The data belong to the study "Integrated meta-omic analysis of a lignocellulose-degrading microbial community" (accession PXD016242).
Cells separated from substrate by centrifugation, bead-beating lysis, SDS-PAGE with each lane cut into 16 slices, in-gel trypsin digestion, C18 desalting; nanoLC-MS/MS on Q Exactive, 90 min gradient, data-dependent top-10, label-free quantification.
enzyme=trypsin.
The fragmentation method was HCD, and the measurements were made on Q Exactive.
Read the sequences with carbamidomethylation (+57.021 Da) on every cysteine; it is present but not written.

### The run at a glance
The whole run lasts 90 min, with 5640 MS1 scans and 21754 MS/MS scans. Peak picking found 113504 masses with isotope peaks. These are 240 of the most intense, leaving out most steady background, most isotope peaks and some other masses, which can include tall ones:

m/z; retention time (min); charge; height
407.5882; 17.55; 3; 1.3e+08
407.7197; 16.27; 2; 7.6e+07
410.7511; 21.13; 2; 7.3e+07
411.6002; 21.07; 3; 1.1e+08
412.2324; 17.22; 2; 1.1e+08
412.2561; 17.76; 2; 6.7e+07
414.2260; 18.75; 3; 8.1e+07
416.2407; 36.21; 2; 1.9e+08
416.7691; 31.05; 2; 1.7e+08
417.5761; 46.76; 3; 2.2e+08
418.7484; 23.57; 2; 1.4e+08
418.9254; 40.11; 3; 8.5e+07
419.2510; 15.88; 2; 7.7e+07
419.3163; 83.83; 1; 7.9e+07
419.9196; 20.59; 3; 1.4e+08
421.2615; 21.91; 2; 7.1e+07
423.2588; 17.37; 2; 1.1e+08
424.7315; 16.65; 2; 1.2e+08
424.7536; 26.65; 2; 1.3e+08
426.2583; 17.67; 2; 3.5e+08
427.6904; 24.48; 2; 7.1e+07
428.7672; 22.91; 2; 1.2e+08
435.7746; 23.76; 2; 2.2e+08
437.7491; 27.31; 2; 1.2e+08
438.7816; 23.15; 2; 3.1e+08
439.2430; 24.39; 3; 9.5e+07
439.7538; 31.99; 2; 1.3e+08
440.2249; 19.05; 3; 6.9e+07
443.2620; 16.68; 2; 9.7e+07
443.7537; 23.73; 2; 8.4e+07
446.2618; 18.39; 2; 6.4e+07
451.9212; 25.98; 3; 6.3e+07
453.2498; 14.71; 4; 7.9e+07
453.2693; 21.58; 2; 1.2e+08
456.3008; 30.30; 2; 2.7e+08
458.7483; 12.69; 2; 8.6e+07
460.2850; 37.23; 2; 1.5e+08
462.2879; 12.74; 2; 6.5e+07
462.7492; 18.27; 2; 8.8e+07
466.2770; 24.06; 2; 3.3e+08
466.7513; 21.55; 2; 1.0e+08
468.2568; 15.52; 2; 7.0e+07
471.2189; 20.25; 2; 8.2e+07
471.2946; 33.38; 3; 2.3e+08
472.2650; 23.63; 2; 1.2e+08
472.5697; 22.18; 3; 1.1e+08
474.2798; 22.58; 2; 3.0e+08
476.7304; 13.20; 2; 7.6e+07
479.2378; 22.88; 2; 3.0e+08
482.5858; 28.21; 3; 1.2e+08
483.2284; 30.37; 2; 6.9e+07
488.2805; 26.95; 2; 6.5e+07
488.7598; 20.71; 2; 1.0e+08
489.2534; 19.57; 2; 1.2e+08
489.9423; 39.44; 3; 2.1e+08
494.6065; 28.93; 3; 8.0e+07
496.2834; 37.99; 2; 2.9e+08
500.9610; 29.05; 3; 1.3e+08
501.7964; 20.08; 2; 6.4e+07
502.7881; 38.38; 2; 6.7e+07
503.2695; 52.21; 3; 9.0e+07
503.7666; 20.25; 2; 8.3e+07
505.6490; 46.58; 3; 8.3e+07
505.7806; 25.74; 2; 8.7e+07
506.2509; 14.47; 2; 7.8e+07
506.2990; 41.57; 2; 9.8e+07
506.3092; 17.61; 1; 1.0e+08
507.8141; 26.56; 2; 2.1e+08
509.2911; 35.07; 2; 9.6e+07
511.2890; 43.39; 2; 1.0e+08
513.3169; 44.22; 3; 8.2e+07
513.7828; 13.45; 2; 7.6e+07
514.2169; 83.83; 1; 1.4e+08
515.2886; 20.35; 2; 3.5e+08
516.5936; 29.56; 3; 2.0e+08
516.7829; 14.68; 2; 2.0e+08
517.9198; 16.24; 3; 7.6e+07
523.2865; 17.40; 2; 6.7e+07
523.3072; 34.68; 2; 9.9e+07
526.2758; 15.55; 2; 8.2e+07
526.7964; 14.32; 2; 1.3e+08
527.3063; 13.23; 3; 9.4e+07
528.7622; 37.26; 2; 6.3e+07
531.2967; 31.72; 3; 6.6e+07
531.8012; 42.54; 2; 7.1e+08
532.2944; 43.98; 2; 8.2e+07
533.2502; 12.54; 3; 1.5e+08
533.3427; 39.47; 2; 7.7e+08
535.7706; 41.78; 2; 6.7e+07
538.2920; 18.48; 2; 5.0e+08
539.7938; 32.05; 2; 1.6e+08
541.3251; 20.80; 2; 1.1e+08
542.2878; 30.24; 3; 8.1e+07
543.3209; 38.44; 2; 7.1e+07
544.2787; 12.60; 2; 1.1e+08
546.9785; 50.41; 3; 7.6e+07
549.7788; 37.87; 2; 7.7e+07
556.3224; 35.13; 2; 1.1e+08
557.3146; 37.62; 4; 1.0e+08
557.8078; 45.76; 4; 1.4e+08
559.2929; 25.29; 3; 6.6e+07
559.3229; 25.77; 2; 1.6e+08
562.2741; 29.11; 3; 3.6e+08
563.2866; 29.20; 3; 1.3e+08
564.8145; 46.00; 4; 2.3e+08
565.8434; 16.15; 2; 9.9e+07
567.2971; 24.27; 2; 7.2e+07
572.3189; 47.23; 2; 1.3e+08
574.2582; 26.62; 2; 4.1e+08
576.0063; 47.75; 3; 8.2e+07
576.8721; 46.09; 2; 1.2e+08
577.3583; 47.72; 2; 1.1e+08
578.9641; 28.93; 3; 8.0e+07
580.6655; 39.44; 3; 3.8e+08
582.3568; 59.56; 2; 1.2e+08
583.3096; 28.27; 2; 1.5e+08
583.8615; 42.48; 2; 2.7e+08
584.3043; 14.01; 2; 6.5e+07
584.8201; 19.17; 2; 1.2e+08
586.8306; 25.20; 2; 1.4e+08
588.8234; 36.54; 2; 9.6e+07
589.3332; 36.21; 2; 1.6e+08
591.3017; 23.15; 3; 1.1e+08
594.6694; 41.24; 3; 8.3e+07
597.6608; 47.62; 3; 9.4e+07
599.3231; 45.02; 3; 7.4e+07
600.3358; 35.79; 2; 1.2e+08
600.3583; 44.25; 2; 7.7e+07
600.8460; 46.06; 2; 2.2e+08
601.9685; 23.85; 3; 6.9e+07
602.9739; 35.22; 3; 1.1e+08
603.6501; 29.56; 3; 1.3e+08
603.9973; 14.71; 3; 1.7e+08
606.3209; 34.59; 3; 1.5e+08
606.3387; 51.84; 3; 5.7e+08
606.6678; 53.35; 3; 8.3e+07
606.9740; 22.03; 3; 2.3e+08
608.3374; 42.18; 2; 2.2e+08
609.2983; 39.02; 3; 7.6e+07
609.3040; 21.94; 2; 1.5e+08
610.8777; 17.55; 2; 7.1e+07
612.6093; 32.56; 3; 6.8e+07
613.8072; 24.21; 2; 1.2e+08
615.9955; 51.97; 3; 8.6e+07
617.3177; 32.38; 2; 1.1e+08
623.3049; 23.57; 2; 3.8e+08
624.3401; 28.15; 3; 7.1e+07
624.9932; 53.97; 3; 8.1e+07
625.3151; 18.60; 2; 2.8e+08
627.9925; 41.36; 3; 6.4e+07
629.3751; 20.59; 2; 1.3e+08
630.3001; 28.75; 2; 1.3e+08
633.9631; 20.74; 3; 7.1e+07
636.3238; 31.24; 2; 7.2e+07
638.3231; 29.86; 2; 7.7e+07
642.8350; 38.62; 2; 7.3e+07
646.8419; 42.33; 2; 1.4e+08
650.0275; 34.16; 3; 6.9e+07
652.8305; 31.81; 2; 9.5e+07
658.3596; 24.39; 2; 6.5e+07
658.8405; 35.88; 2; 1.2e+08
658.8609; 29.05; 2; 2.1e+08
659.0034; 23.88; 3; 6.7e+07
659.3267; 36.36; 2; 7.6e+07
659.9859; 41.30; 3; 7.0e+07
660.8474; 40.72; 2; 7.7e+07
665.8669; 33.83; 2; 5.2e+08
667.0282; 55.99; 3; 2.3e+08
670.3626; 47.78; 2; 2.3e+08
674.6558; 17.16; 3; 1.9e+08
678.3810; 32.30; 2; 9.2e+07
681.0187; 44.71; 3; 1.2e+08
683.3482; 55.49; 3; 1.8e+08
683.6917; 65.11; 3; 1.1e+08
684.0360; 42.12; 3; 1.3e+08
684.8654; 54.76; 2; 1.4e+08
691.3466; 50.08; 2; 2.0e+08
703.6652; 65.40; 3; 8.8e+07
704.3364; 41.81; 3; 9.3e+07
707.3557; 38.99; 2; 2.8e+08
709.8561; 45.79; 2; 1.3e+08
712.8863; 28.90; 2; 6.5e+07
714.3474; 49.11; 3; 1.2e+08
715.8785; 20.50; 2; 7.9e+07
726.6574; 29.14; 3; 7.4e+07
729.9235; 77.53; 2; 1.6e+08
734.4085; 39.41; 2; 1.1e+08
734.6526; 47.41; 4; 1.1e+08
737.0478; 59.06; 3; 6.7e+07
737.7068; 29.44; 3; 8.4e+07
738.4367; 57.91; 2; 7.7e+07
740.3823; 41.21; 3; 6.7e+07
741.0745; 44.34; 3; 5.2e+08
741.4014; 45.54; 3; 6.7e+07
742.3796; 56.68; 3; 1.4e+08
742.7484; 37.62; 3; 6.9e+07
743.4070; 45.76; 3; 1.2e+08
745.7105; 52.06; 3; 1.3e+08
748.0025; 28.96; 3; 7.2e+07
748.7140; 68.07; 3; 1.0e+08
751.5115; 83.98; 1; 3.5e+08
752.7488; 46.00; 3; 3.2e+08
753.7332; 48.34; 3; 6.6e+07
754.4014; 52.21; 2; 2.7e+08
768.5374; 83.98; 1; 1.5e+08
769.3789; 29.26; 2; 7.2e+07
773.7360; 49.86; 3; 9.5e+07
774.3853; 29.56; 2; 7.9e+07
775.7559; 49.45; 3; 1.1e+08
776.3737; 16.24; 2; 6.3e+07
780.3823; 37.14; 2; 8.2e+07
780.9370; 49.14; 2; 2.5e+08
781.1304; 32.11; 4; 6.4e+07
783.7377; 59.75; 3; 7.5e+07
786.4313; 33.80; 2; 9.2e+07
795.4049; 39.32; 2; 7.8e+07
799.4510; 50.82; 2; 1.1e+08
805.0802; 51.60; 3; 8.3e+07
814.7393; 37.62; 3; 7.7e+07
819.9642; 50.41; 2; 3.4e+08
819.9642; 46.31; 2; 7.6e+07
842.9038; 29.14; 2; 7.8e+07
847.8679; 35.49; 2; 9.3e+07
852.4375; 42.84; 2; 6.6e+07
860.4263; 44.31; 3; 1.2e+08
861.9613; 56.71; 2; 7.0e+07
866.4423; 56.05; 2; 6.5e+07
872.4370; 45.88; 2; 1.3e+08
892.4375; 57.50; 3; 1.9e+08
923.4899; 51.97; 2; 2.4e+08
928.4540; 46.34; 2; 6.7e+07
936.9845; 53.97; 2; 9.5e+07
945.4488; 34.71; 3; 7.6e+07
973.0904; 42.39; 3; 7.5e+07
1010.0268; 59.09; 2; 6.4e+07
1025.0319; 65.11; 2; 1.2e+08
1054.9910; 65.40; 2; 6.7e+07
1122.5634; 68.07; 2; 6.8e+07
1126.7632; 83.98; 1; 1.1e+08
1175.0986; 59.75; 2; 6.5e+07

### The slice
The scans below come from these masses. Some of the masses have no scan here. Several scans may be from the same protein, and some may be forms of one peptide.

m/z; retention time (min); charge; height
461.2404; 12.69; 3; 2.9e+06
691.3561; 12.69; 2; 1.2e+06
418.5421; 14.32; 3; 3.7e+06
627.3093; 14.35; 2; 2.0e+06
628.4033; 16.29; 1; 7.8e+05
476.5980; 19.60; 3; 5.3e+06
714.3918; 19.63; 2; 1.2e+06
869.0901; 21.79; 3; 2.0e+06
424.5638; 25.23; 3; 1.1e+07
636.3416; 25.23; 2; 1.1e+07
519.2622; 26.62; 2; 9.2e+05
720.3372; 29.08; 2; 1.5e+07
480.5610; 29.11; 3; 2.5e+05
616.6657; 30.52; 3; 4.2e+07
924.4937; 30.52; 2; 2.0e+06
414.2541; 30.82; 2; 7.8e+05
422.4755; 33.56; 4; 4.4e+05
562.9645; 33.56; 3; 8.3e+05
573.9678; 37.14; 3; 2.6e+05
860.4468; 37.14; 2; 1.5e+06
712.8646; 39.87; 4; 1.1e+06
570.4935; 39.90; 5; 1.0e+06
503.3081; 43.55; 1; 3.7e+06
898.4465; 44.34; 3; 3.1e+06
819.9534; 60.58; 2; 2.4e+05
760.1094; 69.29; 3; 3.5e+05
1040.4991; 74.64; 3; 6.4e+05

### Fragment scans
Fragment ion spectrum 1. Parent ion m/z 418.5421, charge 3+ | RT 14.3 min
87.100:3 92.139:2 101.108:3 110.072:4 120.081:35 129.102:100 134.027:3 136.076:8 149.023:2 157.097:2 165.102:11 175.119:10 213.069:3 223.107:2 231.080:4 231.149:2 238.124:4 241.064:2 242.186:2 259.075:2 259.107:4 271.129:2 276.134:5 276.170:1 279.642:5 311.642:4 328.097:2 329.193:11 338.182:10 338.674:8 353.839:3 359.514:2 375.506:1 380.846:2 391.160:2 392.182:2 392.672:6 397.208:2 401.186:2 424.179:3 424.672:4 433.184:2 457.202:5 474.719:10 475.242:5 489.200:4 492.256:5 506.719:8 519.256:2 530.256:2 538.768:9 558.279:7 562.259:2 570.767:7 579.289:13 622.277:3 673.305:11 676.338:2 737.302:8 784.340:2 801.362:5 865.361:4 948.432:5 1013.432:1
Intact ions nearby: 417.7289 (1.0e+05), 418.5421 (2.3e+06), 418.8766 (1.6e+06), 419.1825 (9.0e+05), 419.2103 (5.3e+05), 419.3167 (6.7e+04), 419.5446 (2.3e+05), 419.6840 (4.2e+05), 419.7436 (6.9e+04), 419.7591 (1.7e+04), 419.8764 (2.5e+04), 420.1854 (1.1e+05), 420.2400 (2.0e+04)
Best candidate: IKFQDM(+15.99)HYR - almost certain, 99%
Peak labels:
- 175.12: y1
- 338.18: y2
- 475.24: y3
- 238.12: y3^2+
- 622.28: y4
- 311.64: y4^2+
- 737.30: y5
- 865.36: y6
- 433.18: y6^2+
- 506.72: y7^2+
- 570.77: y8^2+
- 380.85: y8^3+
- 242.19: b2
- 558.28: y4-CH4SO
- 279.64: y4-CH4SO^2+
- 673.31: y5-CH4SO
- 801.36: y6-CH4SO
- 401.19: y6-CH4SO^2+
- 424.18: y6-H2O^2+
- 424.67: y6-NH3^2+
- 948.43: y7-CH4SO
- 474.72: y7-CH4SO^2+
- 538.77: y8-CH4SO^2+
- 562.26: y8-NH3^2+
- 397.21: precursor-CH4SO^3+
- 391.16: int(FQD)
- 519.26: int(KFQD)
- 101.11: imm(K)
- 110.07: imm(H)
- 120.08: imm(F)
- 136.08: imm(Y)

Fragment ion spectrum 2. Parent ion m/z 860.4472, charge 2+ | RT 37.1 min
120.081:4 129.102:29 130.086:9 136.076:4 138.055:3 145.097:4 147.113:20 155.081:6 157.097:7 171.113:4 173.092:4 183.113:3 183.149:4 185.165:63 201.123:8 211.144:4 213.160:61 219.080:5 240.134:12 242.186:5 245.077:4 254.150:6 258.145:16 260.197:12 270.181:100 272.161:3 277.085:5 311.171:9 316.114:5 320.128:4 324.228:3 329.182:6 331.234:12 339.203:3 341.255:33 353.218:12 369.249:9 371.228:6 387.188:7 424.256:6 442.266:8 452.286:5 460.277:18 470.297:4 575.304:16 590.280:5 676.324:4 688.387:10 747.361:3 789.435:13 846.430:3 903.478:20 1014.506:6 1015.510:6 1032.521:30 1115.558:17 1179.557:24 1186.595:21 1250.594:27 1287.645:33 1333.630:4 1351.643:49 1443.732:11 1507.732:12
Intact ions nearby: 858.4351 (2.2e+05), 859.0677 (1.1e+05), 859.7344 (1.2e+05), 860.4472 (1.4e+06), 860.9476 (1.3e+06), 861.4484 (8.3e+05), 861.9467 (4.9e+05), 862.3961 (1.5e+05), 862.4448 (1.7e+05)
Best candidate: VLGVTAM(+15.99)ENTLDEAIK - almost certain, 99%
Peak labels:
- 147.11: y1
- 260.20: y2
- 331.23: y3
- 460.28: y4
- 575.30: y5
- 688.39: y6
- 789.44: y7
- 903.48: y8
- 1179.56: y10
- 590.28: y10^2+
- 1250.59: y11
- 1351.64: y12
- 676.32: y12^2+
- 1507.73: y14
- 213.16: b2
- 270.18: b3
- 369.25: b4
- 470.30: b5
- 129.10: y1-H2O
- 130.09: y1-NH3
- 442.27: y4-H2O
- 1115.56: y10-CH4SO
- 1186.60: y11-CH4SO
- 1287.65: y12-CH4SO
- 1333.63: y12-H2O
- 1443.73: y14-CH4SO
- 452.29: b5-H2O
- 185.17: a2
- 242.19: a3
- 341.26: a4
- 145.10: int(TA-CO)
- 155.08: int(TA-H2O)
- 157.10: int(GV)
- 171.11: int(LG)
- 173.09: int(TA)
- 183.11: int(VT-H2O)
- 201.12: int(VT)
- 219.08: int(AM(+15.99))
- 240.13: int(GVT-H2O)
- 245.08: int(DE)
- 254.15: int(VTA-H2O)
- 258.15: int(GVT)
- 272.16: int(VTA)
- 277.09: int(M(+15.99)E)
- 311.17: int(NTL-H2O)
- 316.11: int(DEA)
- 320.13: int(TAM(+15.99))
- 329.18: int(NTL)
- 371.23: int(LGVT)

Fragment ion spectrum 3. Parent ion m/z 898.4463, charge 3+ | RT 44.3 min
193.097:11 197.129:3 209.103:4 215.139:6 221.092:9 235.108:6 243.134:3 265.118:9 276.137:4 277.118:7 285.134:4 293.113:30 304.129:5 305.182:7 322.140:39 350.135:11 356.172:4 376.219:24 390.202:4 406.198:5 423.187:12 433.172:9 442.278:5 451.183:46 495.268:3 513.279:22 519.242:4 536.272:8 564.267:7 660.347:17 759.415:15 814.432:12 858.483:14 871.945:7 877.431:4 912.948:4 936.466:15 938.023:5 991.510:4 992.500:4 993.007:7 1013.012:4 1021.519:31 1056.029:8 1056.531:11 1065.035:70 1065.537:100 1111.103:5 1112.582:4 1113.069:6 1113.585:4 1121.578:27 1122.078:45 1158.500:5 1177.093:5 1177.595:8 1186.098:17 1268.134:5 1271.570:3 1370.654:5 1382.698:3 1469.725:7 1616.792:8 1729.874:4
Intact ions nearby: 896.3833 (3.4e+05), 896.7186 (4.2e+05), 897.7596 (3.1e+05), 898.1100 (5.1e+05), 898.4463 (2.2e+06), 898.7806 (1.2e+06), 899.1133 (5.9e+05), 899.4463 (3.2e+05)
Best candidate: TGYEISGIEDAERDANIVVFHAGTK selected as M+1 - almost certain, 99%
Peak labels:
- 305.18: y3
- 376.22: y4
- 513.28: y5
- 660.35: y6
- 759.42: y7
- 858.48: y8
- 814.43: y15^2+
- 871.95: y16^2+
- 936.47: y17^2+
- 993.01: y18^2+
- 1021.52: y19^2+
- 1065.04: y20^2+
- 1121.58: y21^2+
- 1186.10: y22^2+
- 322.14: b3
- 451.18: b4
- 564.27: b5
- 495.27: y5-H2O
- 1013.01: y19-NH3^2+
- 1056.03: y20-H2O^2+
- 1056.53: y20-NH3^2+
- 1112.58: y21-H2O^2+
- 1113.07: y21-NH3^2+
- 1177.09: y22-H2O^2+
- 1177.60: y22-NH3^2+
- 304.13: b3-H2O
- 433.17: b4-H2O
- 423.19: a4
- 536.27: a5
- 193.10: int(GY-CO)
- 209.10: int(HA)
- 215.14: int(EI-CO)
- 221.09: int(GY)
- 243.13: int(EI)
- 265.12: int(YE-CO)
- 285.13: int(FH)
- 293.11: int(YE)
- 350.14: int(GYE)
- 356.17: int(FHA)
- 406.20: int(YEI)
- 1065.54: y20^2+ isotope
- 1122.08: y21^2+ isotope

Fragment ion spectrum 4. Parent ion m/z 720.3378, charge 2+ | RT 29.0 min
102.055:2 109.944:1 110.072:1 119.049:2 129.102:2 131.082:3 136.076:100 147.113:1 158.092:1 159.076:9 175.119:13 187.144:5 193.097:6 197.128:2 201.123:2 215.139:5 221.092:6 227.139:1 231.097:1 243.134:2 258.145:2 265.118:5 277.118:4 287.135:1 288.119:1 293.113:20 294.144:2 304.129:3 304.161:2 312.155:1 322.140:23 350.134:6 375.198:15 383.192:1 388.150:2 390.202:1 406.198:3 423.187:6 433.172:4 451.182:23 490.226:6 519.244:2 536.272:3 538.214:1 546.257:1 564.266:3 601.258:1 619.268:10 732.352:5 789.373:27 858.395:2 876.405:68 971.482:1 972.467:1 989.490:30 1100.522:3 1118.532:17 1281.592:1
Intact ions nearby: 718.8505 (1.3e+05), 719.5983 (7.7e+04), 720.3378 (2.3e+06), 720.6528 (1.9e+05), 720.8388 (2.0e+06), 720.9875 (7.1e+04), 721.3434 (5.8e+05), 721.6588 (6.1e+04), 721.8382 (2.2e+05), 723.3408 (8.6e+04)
Best candidate: TGYEISGIEDAER - almost certain, 99%
Peak labels:
- 175.12: y1
- 304.16: y2
- 375.20: y3
- 490.23: y4
- 619.27: y5
- 732.35: y6
- 789.37: y7
- 876.41: y8
- 989.49: y9
- 1118.53: y10
- 1281.59: y11
- 159.08: b2
- 322.14: b3
- 451.18: b4
- 564.27: b5
- 158.09: y1-NH3
- 287.14: y2-NH3
- 601.26: y5-H2O
- 858.40: y8-H2O
- 971.48: y9-H2O
- 972.47: y9-NH3
- 1100.52: y10-H2O
- 304.13: b3-H2O
- 433.17: b4-H2O
- 546.26: b5-H2O
- 131.08: a2
- 294.14: a3
- 423.19: a4
- 536.27: a5
- 193.10: int(GY-CO)
- 201.12: int(IS)
- 215.14: int(EI-CO)
- 221.09: int(GY)
- 243.13: int(EI)
- 258.15: int(ISG)
- 265.12: int(YE-CO)
- 293.11: int(YE)
- 350.13: int(GYE)
- 406.20: int(YEI)
- 102.06: imm(E)
- 136.08: imm(Y)

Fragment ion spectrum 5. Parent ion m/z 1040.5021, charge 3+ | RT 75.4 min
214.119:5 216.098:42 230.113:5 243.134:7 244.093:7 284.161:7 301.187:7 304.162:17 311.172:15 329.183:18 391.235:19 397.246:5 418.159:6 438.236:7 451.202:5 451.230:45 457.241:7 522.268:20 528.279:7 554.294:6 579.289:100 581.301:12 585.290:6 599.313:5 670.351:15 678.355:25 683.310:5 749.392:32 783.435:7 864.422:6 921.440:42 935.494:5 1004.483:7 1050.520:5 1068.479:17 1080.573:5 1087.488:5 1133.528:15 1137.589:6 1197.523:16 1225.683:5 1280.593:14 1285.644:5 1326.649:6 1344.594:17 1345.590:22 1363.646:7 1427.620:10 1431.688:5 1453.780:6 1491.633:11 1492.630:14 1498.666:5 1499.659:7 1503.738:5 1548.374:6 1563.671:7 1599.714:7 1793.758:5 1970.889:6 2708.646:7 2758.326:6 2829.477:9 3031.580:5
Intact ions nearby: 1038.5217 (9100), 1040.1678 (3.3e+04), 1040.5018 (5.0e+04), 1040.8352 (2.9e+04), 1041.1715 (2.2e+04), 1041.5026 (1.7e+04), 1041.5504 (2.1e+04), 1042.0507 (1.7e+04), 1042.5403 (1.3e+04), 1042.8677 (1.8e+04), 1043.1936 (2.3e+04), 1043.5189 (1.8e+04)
Best candidate: no peptide assigned

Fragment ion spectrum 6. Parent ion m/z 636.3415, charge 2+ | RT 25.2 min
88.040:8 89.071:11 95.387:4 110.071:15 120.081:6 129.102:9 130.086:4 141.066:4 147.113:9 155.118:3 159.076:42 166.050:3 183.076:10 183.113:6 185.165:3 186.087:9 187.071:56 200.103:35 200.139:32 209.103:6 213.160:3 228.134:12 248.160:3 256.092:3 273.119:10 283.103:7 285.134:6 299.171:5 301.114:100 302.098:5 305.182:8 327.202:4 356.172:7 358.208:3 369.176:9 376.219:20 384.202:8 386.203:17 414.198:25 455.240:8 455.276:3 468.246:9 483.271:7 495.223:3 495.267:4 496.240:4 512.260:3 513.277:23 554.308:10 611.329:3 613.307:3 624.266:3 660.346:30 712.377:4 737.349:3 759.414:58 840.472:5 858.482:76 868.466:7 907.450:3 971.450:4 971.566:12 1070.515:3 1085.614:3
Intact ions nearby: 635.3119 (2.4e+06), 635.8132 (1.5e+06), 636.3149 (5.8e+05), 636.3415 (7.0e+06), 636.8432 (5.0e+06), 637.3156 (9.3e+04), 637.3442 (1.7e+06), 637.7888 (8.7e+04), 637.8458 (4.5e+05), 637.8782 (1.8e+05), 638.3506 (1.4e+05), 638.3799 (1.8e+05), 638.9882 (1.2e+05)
Best candidate: DANIVVFHAGTK - almost certain, 99%
Peak labels:
- 147.11: y1
- 248.16: y2
- 305.18: y3
- 376.22: y4
- 513.28: y5
- 660.35: y6
- 858.48: y8
- 971.57: y9
- 1085.61: y10
- 187.07: b2
- 301.11: b3
- 414.20: b4
- 129.10: y1-H2O
- 130.09: y1-NH3
- 358.21: y4-H2O
- 495.27: y5-H2O
- 840.47: y8-H2O
- 283.10: b3-H2O
- 496.24: b5-NH3
- 88.04: a1
- 159.08: a2
- 273.12: a3
- 386.20: a4
- 185.17: int(IV-CO)
- 186.09: int(AN)
- 200.14: int(NI-CO)
- 209.10: int(HA)
- 213.16: int(IV)
- 228.13: int(NI)
- 285.13: int(FH)
- 299.17: int(ANI)
- 327.20: int(NIV)
- 356.17: int(FHA)
- 384.20: int(VFH)
- 455.24: int(VFHA)
- 483.27: int(VVFH)
- 110.07: imm(H)
- 120.08: imm(F)

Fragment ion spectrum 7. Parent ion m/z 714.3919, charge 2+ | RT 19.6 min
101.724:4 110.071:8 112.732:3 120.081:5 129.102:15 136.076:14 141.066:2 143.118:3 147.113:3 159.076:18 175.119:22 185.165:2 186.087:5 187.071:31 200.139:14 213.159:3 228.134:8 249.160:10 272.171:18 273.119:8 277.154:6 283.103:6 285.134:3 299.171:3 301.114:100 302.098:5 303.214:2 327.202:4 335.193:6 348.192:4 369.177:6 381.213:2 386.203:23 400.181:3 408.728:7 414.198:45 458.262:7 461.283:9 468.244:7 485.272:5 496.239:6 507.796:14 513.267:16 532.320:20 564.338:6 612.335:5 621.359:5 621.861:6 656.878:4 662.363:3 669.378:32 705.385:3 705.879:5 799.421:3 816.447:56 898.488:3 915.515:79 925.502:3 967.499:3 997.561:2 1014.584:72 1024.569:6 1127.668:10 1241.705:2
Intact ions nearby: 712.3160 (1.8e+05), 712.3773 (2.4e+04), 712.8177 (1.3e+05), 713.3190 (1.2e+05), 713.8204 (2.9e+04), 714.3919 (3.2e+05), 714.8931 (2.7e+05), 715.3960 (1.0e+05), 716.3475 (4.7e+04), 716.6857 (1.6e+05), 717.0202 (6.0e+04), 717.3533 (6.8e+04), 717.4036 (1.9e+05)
Compared with scan 6, this peptide measures about 156.10 Da heavier. The peaks in common include scan 6's b2, b3 and b4. Moved by the same mass: that scan's y1 to 303.21 (y2 here), y3 to 461.28 (y4 here), y4 to 532.32 (y5 here), y5 to 669.38 (y6 here), y6 to 816.45 (y7 here).
Best candidate: DANIVVFHAGTKR - almost certain, 99%
Peak labels:
- 175.12: y1
- 303.21: y2
- 461.28: y4
- 532.32: y5
- 669.38: y6
- 335.19: y6^2+
- 816.45: y7
- 408.73: y7^2+
- 915.52: y8
- 458.26: y8^2+
- 1014.58: y9
- 507.80: y9^2+
- 1127.67: y10
- 564.34: y10^2+
- 1241.71: y11
- 621.36: y11^2+
- 656.88: y12^2+
- 187.07: b2
- 301.11: b3
- 414.20: b4
- 513.27: b5
- 612.34: b6
- 967.50: b9
- 799.42: y7-NH3
- 898.49: y8-NH3
- 997.56: y9-NH3
- 283.10: b3-H2O
- 496.24: b5-NH3
- 159.08: a2
- 273.12: a3
- 386.20: a4
- 485.27: a5
- 705.39: precursor-H2O^2+
- 705.88: precursor-NH3^2+
- 185.17: int(IV-CO)
- 186.09: int(AN)
- 200.14: int(NI-CO)
- 213.16: int(IV)
- 228.13: int(NI)
- 285.13: int(FH)
- 299.17: int(ANI)
- 327.20: int(NIV)
- 110.07: imm(H)
- 120.08: imm(F)
- 621.86: y11^2+ isotope

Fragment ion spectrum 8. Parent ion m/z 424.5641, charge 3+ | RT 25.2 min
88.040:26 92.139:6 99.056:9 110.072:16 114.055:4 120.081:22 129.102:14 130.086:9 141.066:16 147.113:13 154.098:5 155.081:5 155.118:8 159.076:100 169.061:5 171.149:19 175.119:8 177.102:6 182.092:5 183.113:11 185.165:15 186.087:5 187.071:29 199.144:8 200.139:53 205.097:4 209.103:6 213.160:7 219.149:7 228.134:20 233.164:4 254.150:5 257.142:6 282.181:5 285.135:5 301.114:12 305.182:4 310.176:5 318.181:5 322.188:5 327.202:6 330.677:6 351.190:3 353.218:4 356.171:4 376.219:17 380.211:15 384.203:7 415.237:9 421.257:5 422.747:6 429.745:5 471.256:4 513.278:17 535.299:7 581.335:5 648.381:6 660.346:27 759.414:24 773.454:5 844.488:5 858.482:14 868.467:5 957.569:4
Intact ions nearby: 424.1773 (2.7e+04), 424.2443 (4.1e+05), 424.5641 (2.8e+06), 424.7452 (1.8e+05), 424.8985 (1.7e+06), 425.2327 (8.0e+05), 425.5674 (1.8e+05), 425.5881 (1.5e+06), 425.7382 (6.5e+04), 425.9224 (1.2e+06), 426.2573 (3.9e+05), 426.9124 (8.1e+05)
The same neutral mass as scan 6, at another charge and at about the same time. Shared peaks include scan 6's b2, b3, y1, y3, y4, y5, y6 and y8.
Best candidate: DANIVVFHAGTK - almost certain, 99%
Peak labels:
- 147.11: y1
- 305.18: y3
- 376.22: y4
- 513.28: y5
- 257.14: y5^2+
- 660.35: y6
- 330.68: y6^2+
- 380.21: y7^2+
- 858.48: y8
- 429.75: y8^2+
- 187.07: b2
- 301.11: b3
- 129.10: y1-H2O
- 130.09: y1-NH3
- 169.06: b2-H2O
- 88.04: a1
- 159.08: a2
- 171.15: int(VV-CO)
- 185.17: int(IV-CO)
- 186.09: int(AN)
- 199.14: int(VV)
- 200.14: int(NI-CO)
- 209.10: int(HA)
- 213.16: int(IV)
- 228.13: int(NI)
- 285.14: int(FH)
- 327.20: int(NIV)
- 356.17: int(FHA)
- 384.20: int(VFH)
- 110.07: imm(H)
- 120.08: imm(F)

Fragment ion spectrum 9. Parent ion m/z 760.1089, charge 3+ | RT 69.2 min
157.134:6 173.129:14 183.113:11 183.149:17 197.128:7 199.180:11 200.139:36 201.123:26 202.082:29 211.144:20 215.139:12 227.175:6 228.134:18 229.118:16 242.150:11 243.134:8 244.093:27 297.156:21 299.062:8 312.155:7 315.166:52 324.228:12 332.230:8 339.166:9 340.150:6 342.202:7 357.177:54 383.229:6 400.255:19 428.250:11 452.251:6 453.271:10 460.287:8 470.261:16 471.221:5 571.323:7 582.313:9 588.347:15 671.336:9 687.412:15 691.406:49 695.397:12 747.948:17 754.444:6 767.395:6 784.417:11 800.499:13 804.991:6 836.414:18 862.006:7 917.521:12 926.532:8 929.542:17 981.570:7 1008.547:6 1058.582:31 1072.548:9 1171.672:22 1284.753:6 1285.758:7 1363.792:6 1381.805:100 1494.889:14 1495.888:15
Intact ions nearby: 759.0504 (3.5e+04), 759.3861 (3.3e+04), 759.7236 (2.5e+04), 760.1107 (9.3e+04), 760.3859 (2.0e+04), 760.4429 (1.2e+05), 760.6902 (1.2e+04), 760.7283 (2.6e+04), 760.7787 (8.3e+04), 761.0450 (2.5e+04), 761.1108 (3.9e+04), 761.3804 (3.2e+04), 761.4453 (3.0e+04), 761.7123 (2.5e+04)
Best candidate: none found

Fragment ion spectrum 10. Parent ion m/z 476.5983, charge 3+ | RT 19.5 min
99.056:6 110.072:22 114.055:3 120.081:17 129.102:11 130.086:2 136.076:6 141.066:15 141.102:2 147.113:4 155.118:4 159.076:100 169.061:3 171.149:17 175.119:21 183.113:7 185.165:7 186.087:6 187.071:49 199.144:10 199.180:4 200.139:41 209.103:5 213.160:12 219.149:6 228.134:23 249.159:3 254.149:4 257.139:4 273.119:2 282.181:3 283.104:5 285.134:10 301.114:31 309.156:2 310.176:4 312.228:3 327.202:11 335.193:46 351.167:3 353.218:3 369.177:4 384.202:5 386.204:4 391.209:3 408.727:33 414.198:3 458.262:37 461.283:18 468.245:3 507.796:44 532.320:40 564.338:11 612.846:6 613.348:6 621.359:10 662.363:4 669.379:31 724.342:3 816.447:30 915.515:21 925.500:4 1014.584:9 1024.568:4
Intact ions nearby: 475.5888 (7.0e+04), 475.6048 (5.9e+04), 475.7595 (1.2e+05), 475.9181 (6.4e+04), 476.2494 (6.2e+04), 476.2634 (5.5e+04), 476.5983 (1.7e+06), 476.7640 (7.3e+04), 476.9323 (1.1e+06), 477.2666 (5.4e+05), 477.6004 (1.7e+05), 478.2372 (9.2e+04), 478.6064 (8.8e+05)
The same neutral mass as scan 7, at another charge and at about the same time. Shared peaks include scan 7's y7, y7^2+, y8, y8^2+, y9, y9^2+, y10^2+ and y11^2+.
Best candidate: DANIVVFHAGTKR - almost certain, 99%
Peak labels:
- 175.12: y1
- 461.28: y4
- 532.32: y5
- 669.38: y6
- 335.19: y6^2+
- 816.45: y7
- 408.73: y7^2+
- 915.52: y8
- 458.26: y8^2+
- 1014.58: y9
- 507.80: y9^2+
- 564.34: y10^2+
- 621.36: y11^2+
- 187.07: b2
- 301.11: b3
- 414.20: b4
- 612.85: y11-NH3^2+
- 169.06: b2-H2O
- 283.10: b3-H2O
- 159.08: a2
- 273.12: a3
- 386.20: a4
- 171.15: int(VV-CO)
- 185.17: int(IV-CO)
- 186.09: int(AN)
- 199.14: int(VV)
- 200.14: int(NI-CO)
- 209.10: int(HA)
- 213.16: int(IV)
- 228.13: int(NI)
- 257.14: int(FH-CO)
- 285.13: int(FH)
- 312.23: int(IVV)
- 327.20: int(NIV)
- 384.20: int(VFH)
- 110.07: imm(H)
- 120.08: imm(F)
- 613.35: y11-NH3^2+ isotope

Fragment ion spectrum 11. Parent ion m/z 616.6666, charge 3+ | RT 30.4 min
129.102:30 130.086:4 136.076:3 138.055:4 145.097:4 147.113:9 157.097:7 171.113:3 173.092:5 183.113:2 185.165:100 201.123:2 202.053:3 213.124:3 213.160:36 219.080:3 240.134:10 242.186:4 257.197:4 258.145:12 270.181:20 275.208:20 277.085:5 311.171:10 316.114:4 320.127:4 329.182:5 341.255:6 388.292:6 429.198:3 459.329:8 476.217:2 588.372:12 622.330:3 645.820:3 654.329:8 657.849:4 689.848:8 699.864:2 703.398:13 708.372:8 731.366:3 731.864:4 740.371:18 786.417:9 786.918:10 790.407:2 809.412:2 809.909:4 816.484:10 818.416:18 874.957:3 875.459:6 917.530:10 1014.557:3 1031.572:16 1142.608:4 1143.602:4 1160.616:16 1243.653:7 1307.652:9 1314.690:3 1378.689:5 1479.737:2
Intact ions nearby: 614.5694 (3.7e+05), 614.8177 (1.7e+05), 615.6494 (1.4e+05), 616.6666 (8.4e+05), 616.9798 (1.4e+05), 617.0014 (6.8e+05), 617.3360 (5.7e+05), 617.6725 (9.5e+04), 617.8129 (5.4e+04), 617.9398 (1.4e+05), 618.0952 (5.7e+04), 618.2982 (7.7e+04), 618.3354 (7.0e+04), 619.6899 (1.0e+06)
Relative to scan 2, the neutral mass is about 128.10 Da heavier. Shared peaks include that scan's b2, b3 and y1. Shifted by that mass: scan 2's y2 to 388.29 (y3 here), y3 to 459.33 (y4 here), y4 to 588.37 (y5 here), y5 to 703.40 (y6 here), y6 to 816.48 (y7 here).
Best candidate: VLGVTAM(+15.99)ENTLDEAIKK - almost certain, 99%
Peak labels:
- 147.11: y1
- 275.21: y2
- 388.29: y3
- 459.33: y4
- 588.37: y5
- 703.40: y6
- 816.48: y7
- 917.53: y8
- 1031.57: y9
- 1160.62: y10
- 1307.65: y11
- 654.33: y11^2+
- 1378.69: y12
- 689.85: y12^2+
- 1479.74: y13
- 740.37: y13^2+
- 818.42: y15^2+
- 874.96: y16^2+
- 213.16: b2
- 270.18: b3
- 129.10: y1-H2O
- 130.09: y1-NH3
- 257.20: y2-H2O
- 1142.61: y10-H2O
- 1243.65: y11-CH4SO
- 622.33: y11-CH4SO^2+
- 645.82: y11-NH3^2+
- 1314.69: y12-CH4SO
- 657.85: y12-CH4SO^2+
- 708.37: y13-CH4SO^2+
- 731.37: y13-H2O^2+
- 731.86: y13-NH3^2+
- 786.42: y15-CH4SO^2+
- 809.41: y15-H2O^2+
- 809.91: y15-NH3^2+
- 185.17: a2
- 242.19: a3
- 145.10: int(TA-CO)
- 157.10: int(GV)
- 171.11: int(LG)
- 173.09: int(TA)
- 183.11: int(VT-H2O)
- 201.12: int(VT)
- 219.08: int(AM(+15.99))
- 240.13: int(GVT-H2O)
- 258.15: int(GVT)
- 277.09: int(M(+15.99)E)
- 311.17: int(NTL-H2O)
- 316.11: int(DEA)
- 320.13: int(TAM(+15.99))
- 329.18: int(NTL)
- 429.20: int(LDEA)
- 786.92: y15-CH4SO^2+ isotope
- 875.46: y16^2+ isotope
- 1143.60: y10-H2O isotope

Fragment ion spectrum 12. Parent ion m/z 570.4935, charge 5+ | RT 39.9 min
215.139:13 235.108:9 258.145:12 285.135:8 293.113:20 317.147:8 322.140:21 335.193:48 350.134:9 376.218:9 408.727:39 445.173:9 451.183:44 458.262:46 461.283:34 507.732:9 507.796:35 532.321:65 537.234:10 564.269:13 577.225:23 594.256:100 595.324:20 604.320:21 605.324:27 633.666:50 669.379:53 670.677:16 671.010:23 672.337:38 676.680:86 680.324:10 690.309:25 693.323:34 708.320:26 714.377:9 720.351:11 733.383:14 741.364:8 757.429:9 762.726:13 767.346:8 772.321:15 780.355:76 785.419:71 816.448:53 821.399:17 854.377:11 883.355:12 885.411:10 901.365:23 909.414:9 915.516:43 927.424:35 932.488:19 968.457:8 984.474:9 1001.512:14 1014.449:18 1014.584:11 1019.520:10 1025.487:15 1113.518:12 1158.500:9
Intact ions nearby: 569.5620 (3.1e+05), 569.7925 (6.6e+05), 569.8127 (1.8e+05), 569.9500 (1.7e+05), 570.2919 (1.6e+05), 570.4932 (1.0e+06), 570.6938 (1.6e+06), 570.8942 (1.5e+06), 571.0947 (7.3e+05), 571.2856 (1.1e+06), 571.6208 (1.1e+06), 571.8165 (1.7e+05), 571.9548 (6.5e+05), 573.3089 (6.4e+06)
Compared with scan 4, the neutral mass is about 1408.77 Da heavier. Recurring here: scan 4's b3, b4 and b5.
Best candidate: TGYEISGIEDAERDANIVVFHAGTKR - almost certain, 99%
Peak labels:
- 461.28: y4
- 532.32: y5
- 669.38: y6
- 335.19: y6^2+
- 816.45: y7
- 408.73: y7^2+
- 915.52: y8
- 458.26: y8^2+
- 1014.58: y9
- 507.80: y9^2+
- 595.32: y16^3+
- 633.67: y17^3+
- 676.68: y18^3+
- 714.38: y19^3+
- 733.38: y20^3+
- 322.14: b3
- 451.18: b4
- 564.27: b5
- 708.32: b7
- 821.40: b8
- 690.31: b7-H2O
- 909.41: b17-NH3^2+
- 680.32: a7
- 258.15: int(ISG)
- 285.14: int(FH)
- 293.11: int(YE)
- 350.13: int(GYE)

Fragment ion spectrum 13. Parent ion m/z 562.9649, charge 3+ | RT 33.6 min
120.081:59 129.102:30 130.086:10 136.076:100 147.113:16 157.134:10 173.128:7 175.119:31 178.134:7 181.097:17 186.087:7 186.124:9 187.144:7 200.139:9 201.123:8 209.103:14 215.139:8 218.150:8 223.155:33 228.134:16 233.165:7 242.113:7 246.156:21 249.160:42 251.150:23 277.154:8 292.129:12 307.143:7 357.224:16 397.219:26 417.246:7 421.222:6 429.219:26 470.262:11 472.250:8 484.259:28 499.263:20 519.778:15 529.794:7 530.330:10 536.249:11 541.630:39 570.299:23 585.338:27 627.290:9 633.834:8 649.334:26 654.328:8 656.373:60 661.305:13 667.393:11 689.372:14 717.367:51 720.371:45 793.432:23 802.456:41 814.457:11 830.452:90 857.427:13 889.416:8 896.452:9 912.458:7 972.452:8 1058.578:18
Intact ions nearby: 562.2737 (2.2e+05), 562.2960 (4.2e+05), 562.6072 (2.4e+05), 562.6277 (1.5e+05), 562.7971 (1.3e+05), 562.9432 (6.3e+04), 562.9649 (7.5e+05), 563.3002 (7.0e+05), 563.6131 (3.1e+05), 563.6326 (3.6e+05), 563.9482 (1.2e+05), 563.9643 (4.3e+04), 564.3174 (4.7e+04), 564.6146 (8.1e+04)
Best candidate: HITM(+15.99)QPFFHILER selected as M+2 - highly likely, 85%
Peak labels:
- 175.12: y1
- 417.25: y3
- 530.33: y4
- 667.39: y5
- 814.46: y6
- 1058.58: y8
- 529.79: y8^2+
- 251.15: b2
- 627.29: b5
- 223.16: a2
- 120.08: imm(F)

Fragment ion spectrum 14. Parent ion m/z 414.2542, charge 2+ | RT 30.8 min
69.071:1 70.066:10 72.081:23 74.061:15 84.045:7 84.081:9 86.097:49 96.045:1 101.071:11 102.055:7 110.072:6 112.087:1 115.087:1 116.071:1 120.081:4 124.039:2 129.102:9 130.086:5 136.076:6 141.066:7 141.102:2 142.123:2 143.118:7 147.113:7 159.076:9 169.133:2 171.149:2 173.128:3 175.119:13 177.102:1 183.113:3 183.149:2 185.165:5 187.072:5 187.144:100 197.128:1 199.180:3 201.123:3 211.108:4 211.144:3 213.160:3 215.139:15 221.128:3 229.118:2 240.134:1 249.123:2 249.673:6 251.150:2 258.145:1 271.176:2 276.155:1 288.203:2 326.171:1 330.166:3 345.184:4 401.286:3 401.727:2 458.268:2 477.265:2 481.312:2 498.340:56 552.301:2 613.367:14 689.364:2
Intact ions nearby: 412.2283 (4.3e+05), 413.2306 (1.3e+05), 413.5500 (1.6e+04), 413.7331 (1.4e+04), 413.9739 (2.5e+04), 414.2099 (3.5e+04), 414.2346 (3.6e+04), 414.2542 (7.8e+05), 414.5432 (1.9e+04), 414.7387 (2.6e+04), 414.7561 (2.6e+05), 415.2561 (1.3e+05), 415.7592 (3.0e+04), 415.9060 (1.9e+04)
Best candidate: TLDPLLR - almost certain, 99%
Peak labels:
- 175.12: y1
- 288.20: y2
- 401.29: y3
- 498.34: y4
- 249.67: y4^2+
- 613.37: y5
- 215.14: b2
- 330.17: b3
- 271.18: y2-NH3
- 481.31: y4-NH3
- 197.13: b2-H2O
- 74.06: a1
- 187.14: a2
- 183.15: int(PL-CO)
- 201.12: int(LD-CO)
- 211.14: int(PL)
- 229.12: int(LD)
- 326.17: int(LDP)
- 70.07: imm(P)
- 86.10: imm(L/I)
- 112.09: imm(R-NH3)

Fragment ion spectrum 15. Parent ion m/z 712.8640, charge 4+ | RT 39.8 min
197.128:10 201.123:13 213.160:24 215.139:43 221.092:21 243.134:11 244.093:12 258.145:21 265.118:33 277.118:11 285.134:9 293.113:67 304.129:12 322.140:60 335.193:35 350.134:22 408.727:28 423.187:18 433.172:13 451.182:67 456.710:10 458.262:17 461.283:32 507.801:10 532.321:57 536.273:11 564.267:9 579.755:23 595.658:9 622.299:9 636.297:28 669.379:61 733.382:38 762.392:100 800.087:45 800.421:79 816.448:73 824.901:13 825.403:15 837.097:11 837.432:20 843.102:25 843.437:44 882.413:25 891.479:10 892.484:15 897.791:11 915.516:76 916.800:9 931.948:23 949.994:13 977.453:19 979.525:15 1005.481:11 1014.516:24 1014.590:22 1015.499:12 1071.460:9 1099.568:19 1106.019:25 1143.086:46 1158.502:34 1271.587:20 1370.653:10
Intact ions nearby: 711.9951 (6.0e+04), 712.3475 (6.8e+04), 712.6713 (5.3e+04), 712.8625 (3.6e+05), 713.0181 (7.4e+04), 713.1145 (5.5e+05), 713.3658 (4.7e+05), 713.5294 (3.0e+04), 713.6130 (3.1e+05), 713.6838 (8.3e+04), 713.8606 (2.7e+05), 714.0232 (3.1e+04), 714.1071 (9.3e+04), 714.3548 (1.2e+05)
Same neutral mass as scan 12, in a different charge state and at about the same time. The peaks in common include scan 12's y6^2+, y7, y7^2+, y8, y8^2+, y9, y9^2+ and y20^3+.
Best candidate: TGYEISGIEDAERDANIVVFHAGTKR - almost certain, 99%
Peak labels:
- 461.28: y4
- 532.32: y5
- 669.38: y6
- 335.19: y6^2+
- 816.45: y7
- 408.73: y7^2+
- 915.52: y8
- 458.26: y8^2+
- 1014.59: y9
- 507.80: y9^2+
- 892.48: y16^2+
- 949.99: y17^2+
- 1014.52: y18^2+
- 1099.57: y20^2+
- 733.38: y20^3+
- 1143.09: y21^2+
- 762.39: y21^3+
- 800.09: y22^3+
- 843.10: y23^3+
- 322.14: b3
- 451.18: b4
- 564.27: b5
- 304.13: b3-H2O
- 433.17: b4-H2O
- 423.19: a4
- 536.27: a5
- 201.12: int(IS)
- 213.16: int(IV)
- 215.14: int(EI-CO)
- 221.09: int(GY)
- 243.13: int(EI)
- 258.15: int(ISG)
- 265.12: int(YE-CO)
- 285.13: int(FH)
- 293.11: int(YE)
- 350.13: int(GYE)
- 800.42: y22^3+ isotope
- 843.44: y23^3+ isotope

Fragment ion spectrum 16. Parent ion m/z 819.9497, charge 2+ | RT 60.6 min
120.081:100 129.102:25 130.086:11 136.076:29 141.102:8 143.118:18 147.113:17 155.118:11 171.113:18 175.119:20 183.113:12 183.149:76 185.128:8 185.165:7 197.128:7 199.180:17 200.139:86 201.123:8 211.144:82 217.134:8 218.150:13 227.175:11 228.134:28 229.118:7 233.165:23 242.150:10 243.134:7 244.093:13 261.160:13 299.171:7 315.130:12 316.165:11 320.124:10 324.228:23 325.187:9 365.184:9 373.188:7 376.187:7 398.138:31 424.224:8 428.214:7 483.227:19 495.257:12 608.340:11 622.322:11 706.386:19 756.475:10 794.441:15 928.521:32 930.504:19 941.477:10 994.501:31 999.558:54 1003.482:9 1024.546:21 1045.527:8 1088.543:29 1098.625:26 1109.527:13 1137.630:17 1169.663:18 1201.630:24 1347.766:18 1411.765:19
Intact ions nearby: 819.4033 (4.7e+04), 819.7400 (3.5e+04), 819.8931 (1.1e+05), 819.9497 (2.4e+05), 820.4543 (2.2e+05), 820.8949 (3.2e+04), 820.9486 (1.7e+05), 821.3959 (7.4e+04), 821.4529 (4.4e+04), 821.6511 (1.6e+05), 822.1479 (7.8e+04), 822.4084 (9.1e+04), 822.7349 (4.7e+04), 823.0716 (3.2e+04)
Best candidate: NIPIIFM(+15.99)SVLNYAK - almost certain, 99%
Peak labels:
- 147.11: y1
- 218.15: y2
- 495.26: y4
- 608.34: y5
- 794.44: y7
- 941.48: y8
- 1088.54: y9
- 1201.63: y10
- 1411.77: y12
- 706.39: y12^2+
- 228.13: b2
- 325.19: b3
- 129.10: y1-H2O
- 130.09: y1-NH3
- 201.12: y2-NH3
- 1024.55: y9-CH4SO
- 1137.63: y10-CH4SO
- 1347.77: y12-CH4SO
- 200.14: a2
- 324.23: int(IPI)
- 120.08: imm(F)
- 136.08: imm(Y)

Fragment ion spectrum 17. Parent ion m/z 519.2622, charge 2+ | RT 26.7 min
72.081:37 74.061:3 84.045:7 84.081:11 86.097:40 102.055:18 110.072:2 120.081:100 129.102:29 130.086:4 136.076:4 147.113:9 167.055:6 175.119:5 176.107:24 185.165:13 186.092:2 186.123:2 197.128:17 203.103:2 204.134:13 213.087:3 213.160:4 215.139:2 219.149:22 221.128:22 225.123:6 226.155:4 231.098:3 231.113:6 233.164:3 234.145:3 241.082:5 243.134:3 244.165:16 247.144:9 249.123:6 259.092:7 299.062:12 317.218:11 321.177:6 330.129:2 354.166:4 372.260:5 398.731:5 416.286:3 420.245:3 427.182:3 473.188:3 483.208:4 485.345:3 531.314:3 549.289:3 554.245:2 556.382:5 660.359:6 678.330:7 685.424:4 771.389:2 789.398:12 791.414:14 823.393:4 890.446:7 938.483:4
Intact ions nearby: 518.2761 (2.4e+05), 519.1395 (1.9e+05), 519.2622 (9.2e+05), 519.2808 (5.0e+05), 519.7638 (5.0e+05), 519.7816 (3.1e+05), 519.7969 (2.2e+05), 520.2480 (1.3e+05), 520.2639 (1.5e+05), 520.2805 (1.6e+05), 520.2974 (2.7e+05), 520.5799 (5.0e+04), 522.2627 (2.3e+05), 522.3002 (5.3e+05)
Best candidate: FTEEVDGIK - highly likely, 90%
Peak labels:
- 147.11: y1
- 317.22: y3
- 531.31: y5
- 660.36: y6
- 789.40: y7
- 890.45: y8
- 249.12: b2
- 129.10: y1-H2O
- 130.09: y1-NH3
- 771.39: y7-H2O
- 231.11: b2-H2O
- 221.13: a2
- 203.10: int(TE-CO)
- 213.09: int(TE-H2O)
- 231.10: int(TE)
- 241.08: int(EE-H2O)
- 259.09: int(EE)
- 473.19: int(EEVD)
- 72.08: imm(V)
- 74.06: imm(T)
- 84.05: imm(E-H2O)
- 84.08: imm(K-NH3)
- 86.10: imm(L/I)
- 102.06: imm(E)
- 120.08: imm(F)

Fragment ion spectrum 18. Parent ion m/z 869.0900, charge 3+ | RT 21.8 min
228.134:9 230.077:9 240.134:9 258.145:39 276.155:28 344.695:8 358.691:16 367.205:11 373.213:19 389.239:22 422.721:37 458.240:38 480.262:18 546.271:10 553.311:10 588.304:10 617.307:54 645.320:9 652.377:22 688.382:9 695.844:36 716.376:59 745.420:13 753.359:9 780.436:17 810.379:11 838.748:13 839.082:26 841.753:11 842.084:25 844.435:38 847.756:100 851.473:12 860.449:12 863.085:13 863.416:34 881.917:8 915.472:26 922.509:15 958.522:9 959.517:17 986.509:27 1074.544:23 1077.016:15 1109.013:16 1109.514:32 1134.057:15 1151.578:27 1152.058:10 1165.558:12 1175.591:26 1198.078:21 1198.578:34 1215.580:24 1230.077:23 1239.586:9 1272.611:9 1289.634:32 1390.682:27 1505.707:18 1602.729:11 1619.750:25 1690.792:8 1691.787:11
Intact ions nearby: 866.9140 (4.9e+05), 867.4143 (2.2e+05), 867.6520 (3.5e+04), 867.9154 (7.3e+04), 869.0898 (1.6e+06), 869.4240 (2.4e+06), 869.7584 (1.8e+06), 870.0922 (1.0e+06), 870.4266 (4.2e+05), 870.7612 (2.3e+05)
Best candidate: unknown

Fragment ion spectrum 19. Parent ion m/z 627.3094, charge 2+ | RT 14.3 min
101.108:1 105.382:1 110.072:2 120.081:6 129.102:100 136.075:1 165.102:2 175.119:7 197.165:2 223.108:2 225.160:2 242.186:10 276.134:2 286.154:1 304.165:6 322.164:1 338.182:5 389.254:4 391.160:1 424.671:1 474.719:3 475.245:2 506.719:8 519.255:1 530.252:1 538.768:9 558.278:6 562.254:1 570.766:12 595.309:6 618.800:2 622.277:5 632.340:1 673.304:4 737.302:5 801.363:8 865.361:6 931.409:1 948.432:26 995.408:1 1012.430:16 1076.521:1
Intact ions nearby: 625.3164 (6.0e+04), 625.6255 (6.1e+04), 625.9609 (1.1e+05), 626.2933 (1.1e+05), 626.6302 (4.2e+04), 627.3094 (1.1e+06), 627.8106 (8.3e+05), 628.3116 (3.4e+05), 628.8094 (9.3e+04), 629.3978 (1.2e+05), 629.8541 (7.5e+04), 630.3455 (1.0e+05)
The same neutral mass as scan 1, at another charge and at about the same time. Shared peaks include that scan's y1, y2, y3, y4, y5, y6, y7^2+ and y8^2+.
Best candidate: IKFQDM(+15.99)HYR - almost certain, 99%
Peak labels:
- 175.12: y1
- 338.18: y2
- 475.25: y3
- 622.28: y4
- 737.30: y5
- 865.36: y6
- 1012.43: y7
- 506.72: y7^2+
- 570.77: y8^2+
- 242.19: b2
- 389.25: b3
- 632.34: b5
- 558.28: y4-CH4SO
- 673.30: y5-CH4SO
- 801.36: y6-CH4SO
- 424.67: y6-NH3^2+
- 948.43: y7-CH4SO
- 995.41: y7-NH3
- 474.72: y7-CH4SO^2+
- 1076.52: y8-CH4SO
- 538.77: y8-CH4SO^2+
- 562.25: y8-NH3^2+
- 225.16: b2-NH3
- 595.31: precursor-CH4SO^2+
- 618.80: precursor-NH3^2+
- 391.16: int(FQD)
- 519.26: int(KFQD)
- 101.11: imm(K)
- 110.07: imm(H)
- 120.08: imm(F)
- 136.08: imm(Y)

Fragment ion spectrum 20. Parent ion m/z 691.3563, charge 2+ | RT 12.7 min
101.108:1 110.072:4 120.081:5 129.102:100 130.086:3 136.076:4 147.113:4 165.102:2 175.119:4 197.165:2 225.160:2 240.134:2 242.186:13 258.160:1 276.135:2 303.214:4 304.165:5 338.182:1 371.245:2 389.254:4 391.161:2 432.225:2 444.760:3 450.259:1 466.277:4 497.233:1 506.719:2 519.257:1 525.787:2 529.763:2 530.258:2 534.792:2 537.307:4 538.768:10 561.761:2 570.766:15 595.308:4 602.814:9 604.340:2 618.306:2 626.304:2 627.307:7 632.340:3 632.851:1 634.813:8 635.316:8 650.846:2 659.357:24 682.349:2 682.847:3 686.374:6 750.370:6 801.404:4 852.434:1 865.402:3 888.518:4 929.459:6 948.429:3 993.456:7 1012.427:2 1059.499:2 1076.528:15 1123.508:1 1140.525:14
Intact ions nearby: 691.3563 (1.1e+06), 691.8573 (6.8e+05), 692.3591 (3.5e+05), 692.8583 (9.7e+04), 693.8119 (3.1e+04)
Compared with scan 1, this peptide measures about 128.09 Da heavier. Recurring here: that scan's b2. Moved by the same mass: scan 1's y1 to 303.21 (y2 here), y2 to 466.28 (y3 here), y4 to 750.37 (y5 here), y5 to 865.40 (y6 here), y6 to 993.46 (y7 here).
Best candidate: IKFQDM(+15.99)HYRK - almost certain, 99%
Peak labels:
- 147.11: y1
- 303.21: y2
- 466.28: y3
- 750.37: y5
- 865.40: y6
- 993.46: y7
- 497.23: y7^2+
- 1140.53: y8
- 570.77: y8^2+
- 634.81: y9^2+
- 242.19: b2
- 389.25: b3
- 632.34: b5
- 618.31: b9^2+
- 129.10: y1-H2O
- 130.09: y1-NH3
- 686.37: y5-CH4SO
- 801.40: y6-CH4SO
- 929.46: y7-CH4SO
- 1076.53: y8-CH4SO
- 1123.51: y8-NH3
- 538.77: y8-CH4SO^2+
- 561.76: y8-H2O^2+
- 602.81: y9-CH4SO^2+
- 626.30: y9-NH3^2+
- 225.16: b2-NH3
- 371.25: b3-H2O
- 852.43: b7-CH4SO
- 659.36: precursor-CH4SO^2+
- 682.35: precursor-H2O^2+
- 682.85: precursor-NH3^2+
- 391.16: int(FQD)
- 519.26: int(KFQD)
- 101.11: imm(K)
- 110.07: imm(H)
- 120.08: imm(F)
- 136.08: imm(Y)
- 635.32: y9^2+ isotope

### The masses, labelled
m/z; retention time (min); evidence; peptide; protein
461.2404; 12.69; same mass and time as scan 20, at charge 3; IKFQDM(+15.99)HYRK; purD
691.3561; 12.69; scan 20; IKFQDM(+15.99)HYRK; purD
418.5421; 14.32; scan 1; IKFQDM(+15.99)HYR; purD
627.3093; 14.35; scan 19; IKFQDM(+15.99)HYR; purD
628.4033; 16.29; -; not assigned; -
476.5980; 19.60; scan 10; DANIVVFHAGTKR; purD
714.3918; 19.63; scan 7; DANIVVFHAGTKR; purD
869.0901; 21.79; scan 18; not assigned; -
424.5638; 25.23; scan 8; DANIVVFHAGTK; purD
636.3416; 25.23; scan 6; DANIVVFHAGTK; purD
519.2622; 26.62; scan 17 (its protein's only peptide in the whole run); FTEEVDGIK; Uncharacterized protein (L7VJJ5) (rests on one peptide)
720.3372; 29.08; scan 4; TGYEISGIEDAER; purD
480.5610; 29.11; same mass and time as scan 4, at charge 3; TGYEISGIEDAER; purD
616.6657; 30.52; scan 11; VLGVTAM(+15.99)ENTLDEAIKK; purD
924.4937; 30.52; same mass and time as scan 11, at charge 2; VLGVTAM(+15.99)ENTLDEAIKK; purD
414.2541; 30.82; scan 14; TLDPLLR; CRISPR-associated protein, TM1812 family (A3DKD1)
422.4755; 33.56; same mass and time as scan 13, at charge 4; HITM(+15.99)QPFFHILER selected as M+2; CRISPR-associated protein, TM1812 family (A3DKD1)
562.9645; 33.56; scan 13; HITM(+15.99)QPFFHILER selected as M+2; CRISPR-associated protein, TM1812 family (A3DKD1)
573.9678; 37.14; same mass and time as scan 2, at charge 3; VLGVTAM(+15.99)ENTLDEAIK; purD
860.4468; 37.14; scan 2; VLGVTAM(+15.99)ENTLDEAIK; purD
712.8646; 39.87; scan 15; TGYEISGIEDAERDANIVVFHAGTKR; purD
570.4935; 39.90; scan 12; TGYEISGIEDAERDANIVVFHAGTKR; purD
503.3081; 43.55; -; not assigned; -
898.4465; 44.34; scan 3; TGYEISGIEDAERDANIVVFHAGTK selected as M+1; purD
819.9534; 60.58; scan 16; NIPIIFM(+15.99)SVLNYAK; CRISPR-associated protein, TM1812 family (A3DKD1)
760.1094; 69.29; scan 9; not assigned; -
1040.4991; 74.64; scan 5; not assigned; -

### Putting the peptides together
- Scans 1, 2, 3, 4, 6, 7, 8, 10, 11, 12, 15, 19 and 20: 9 peptides of Phosphoribosylamine--glycine ligase (purD, A3DEU8, Acetivibrio thermocellus). These scans cover residues 344-369, 381-397 and 405-414 of its 419 residues.
- Scans 13, 14 and 16: 3 peptides of CRISPR-associated protein, TM1812 family (Cthe_3215, A3DKD1, Acetivibrio thermocellus). These scans cover residues 121-134, 194-200 and 256-268 of its 416 residues.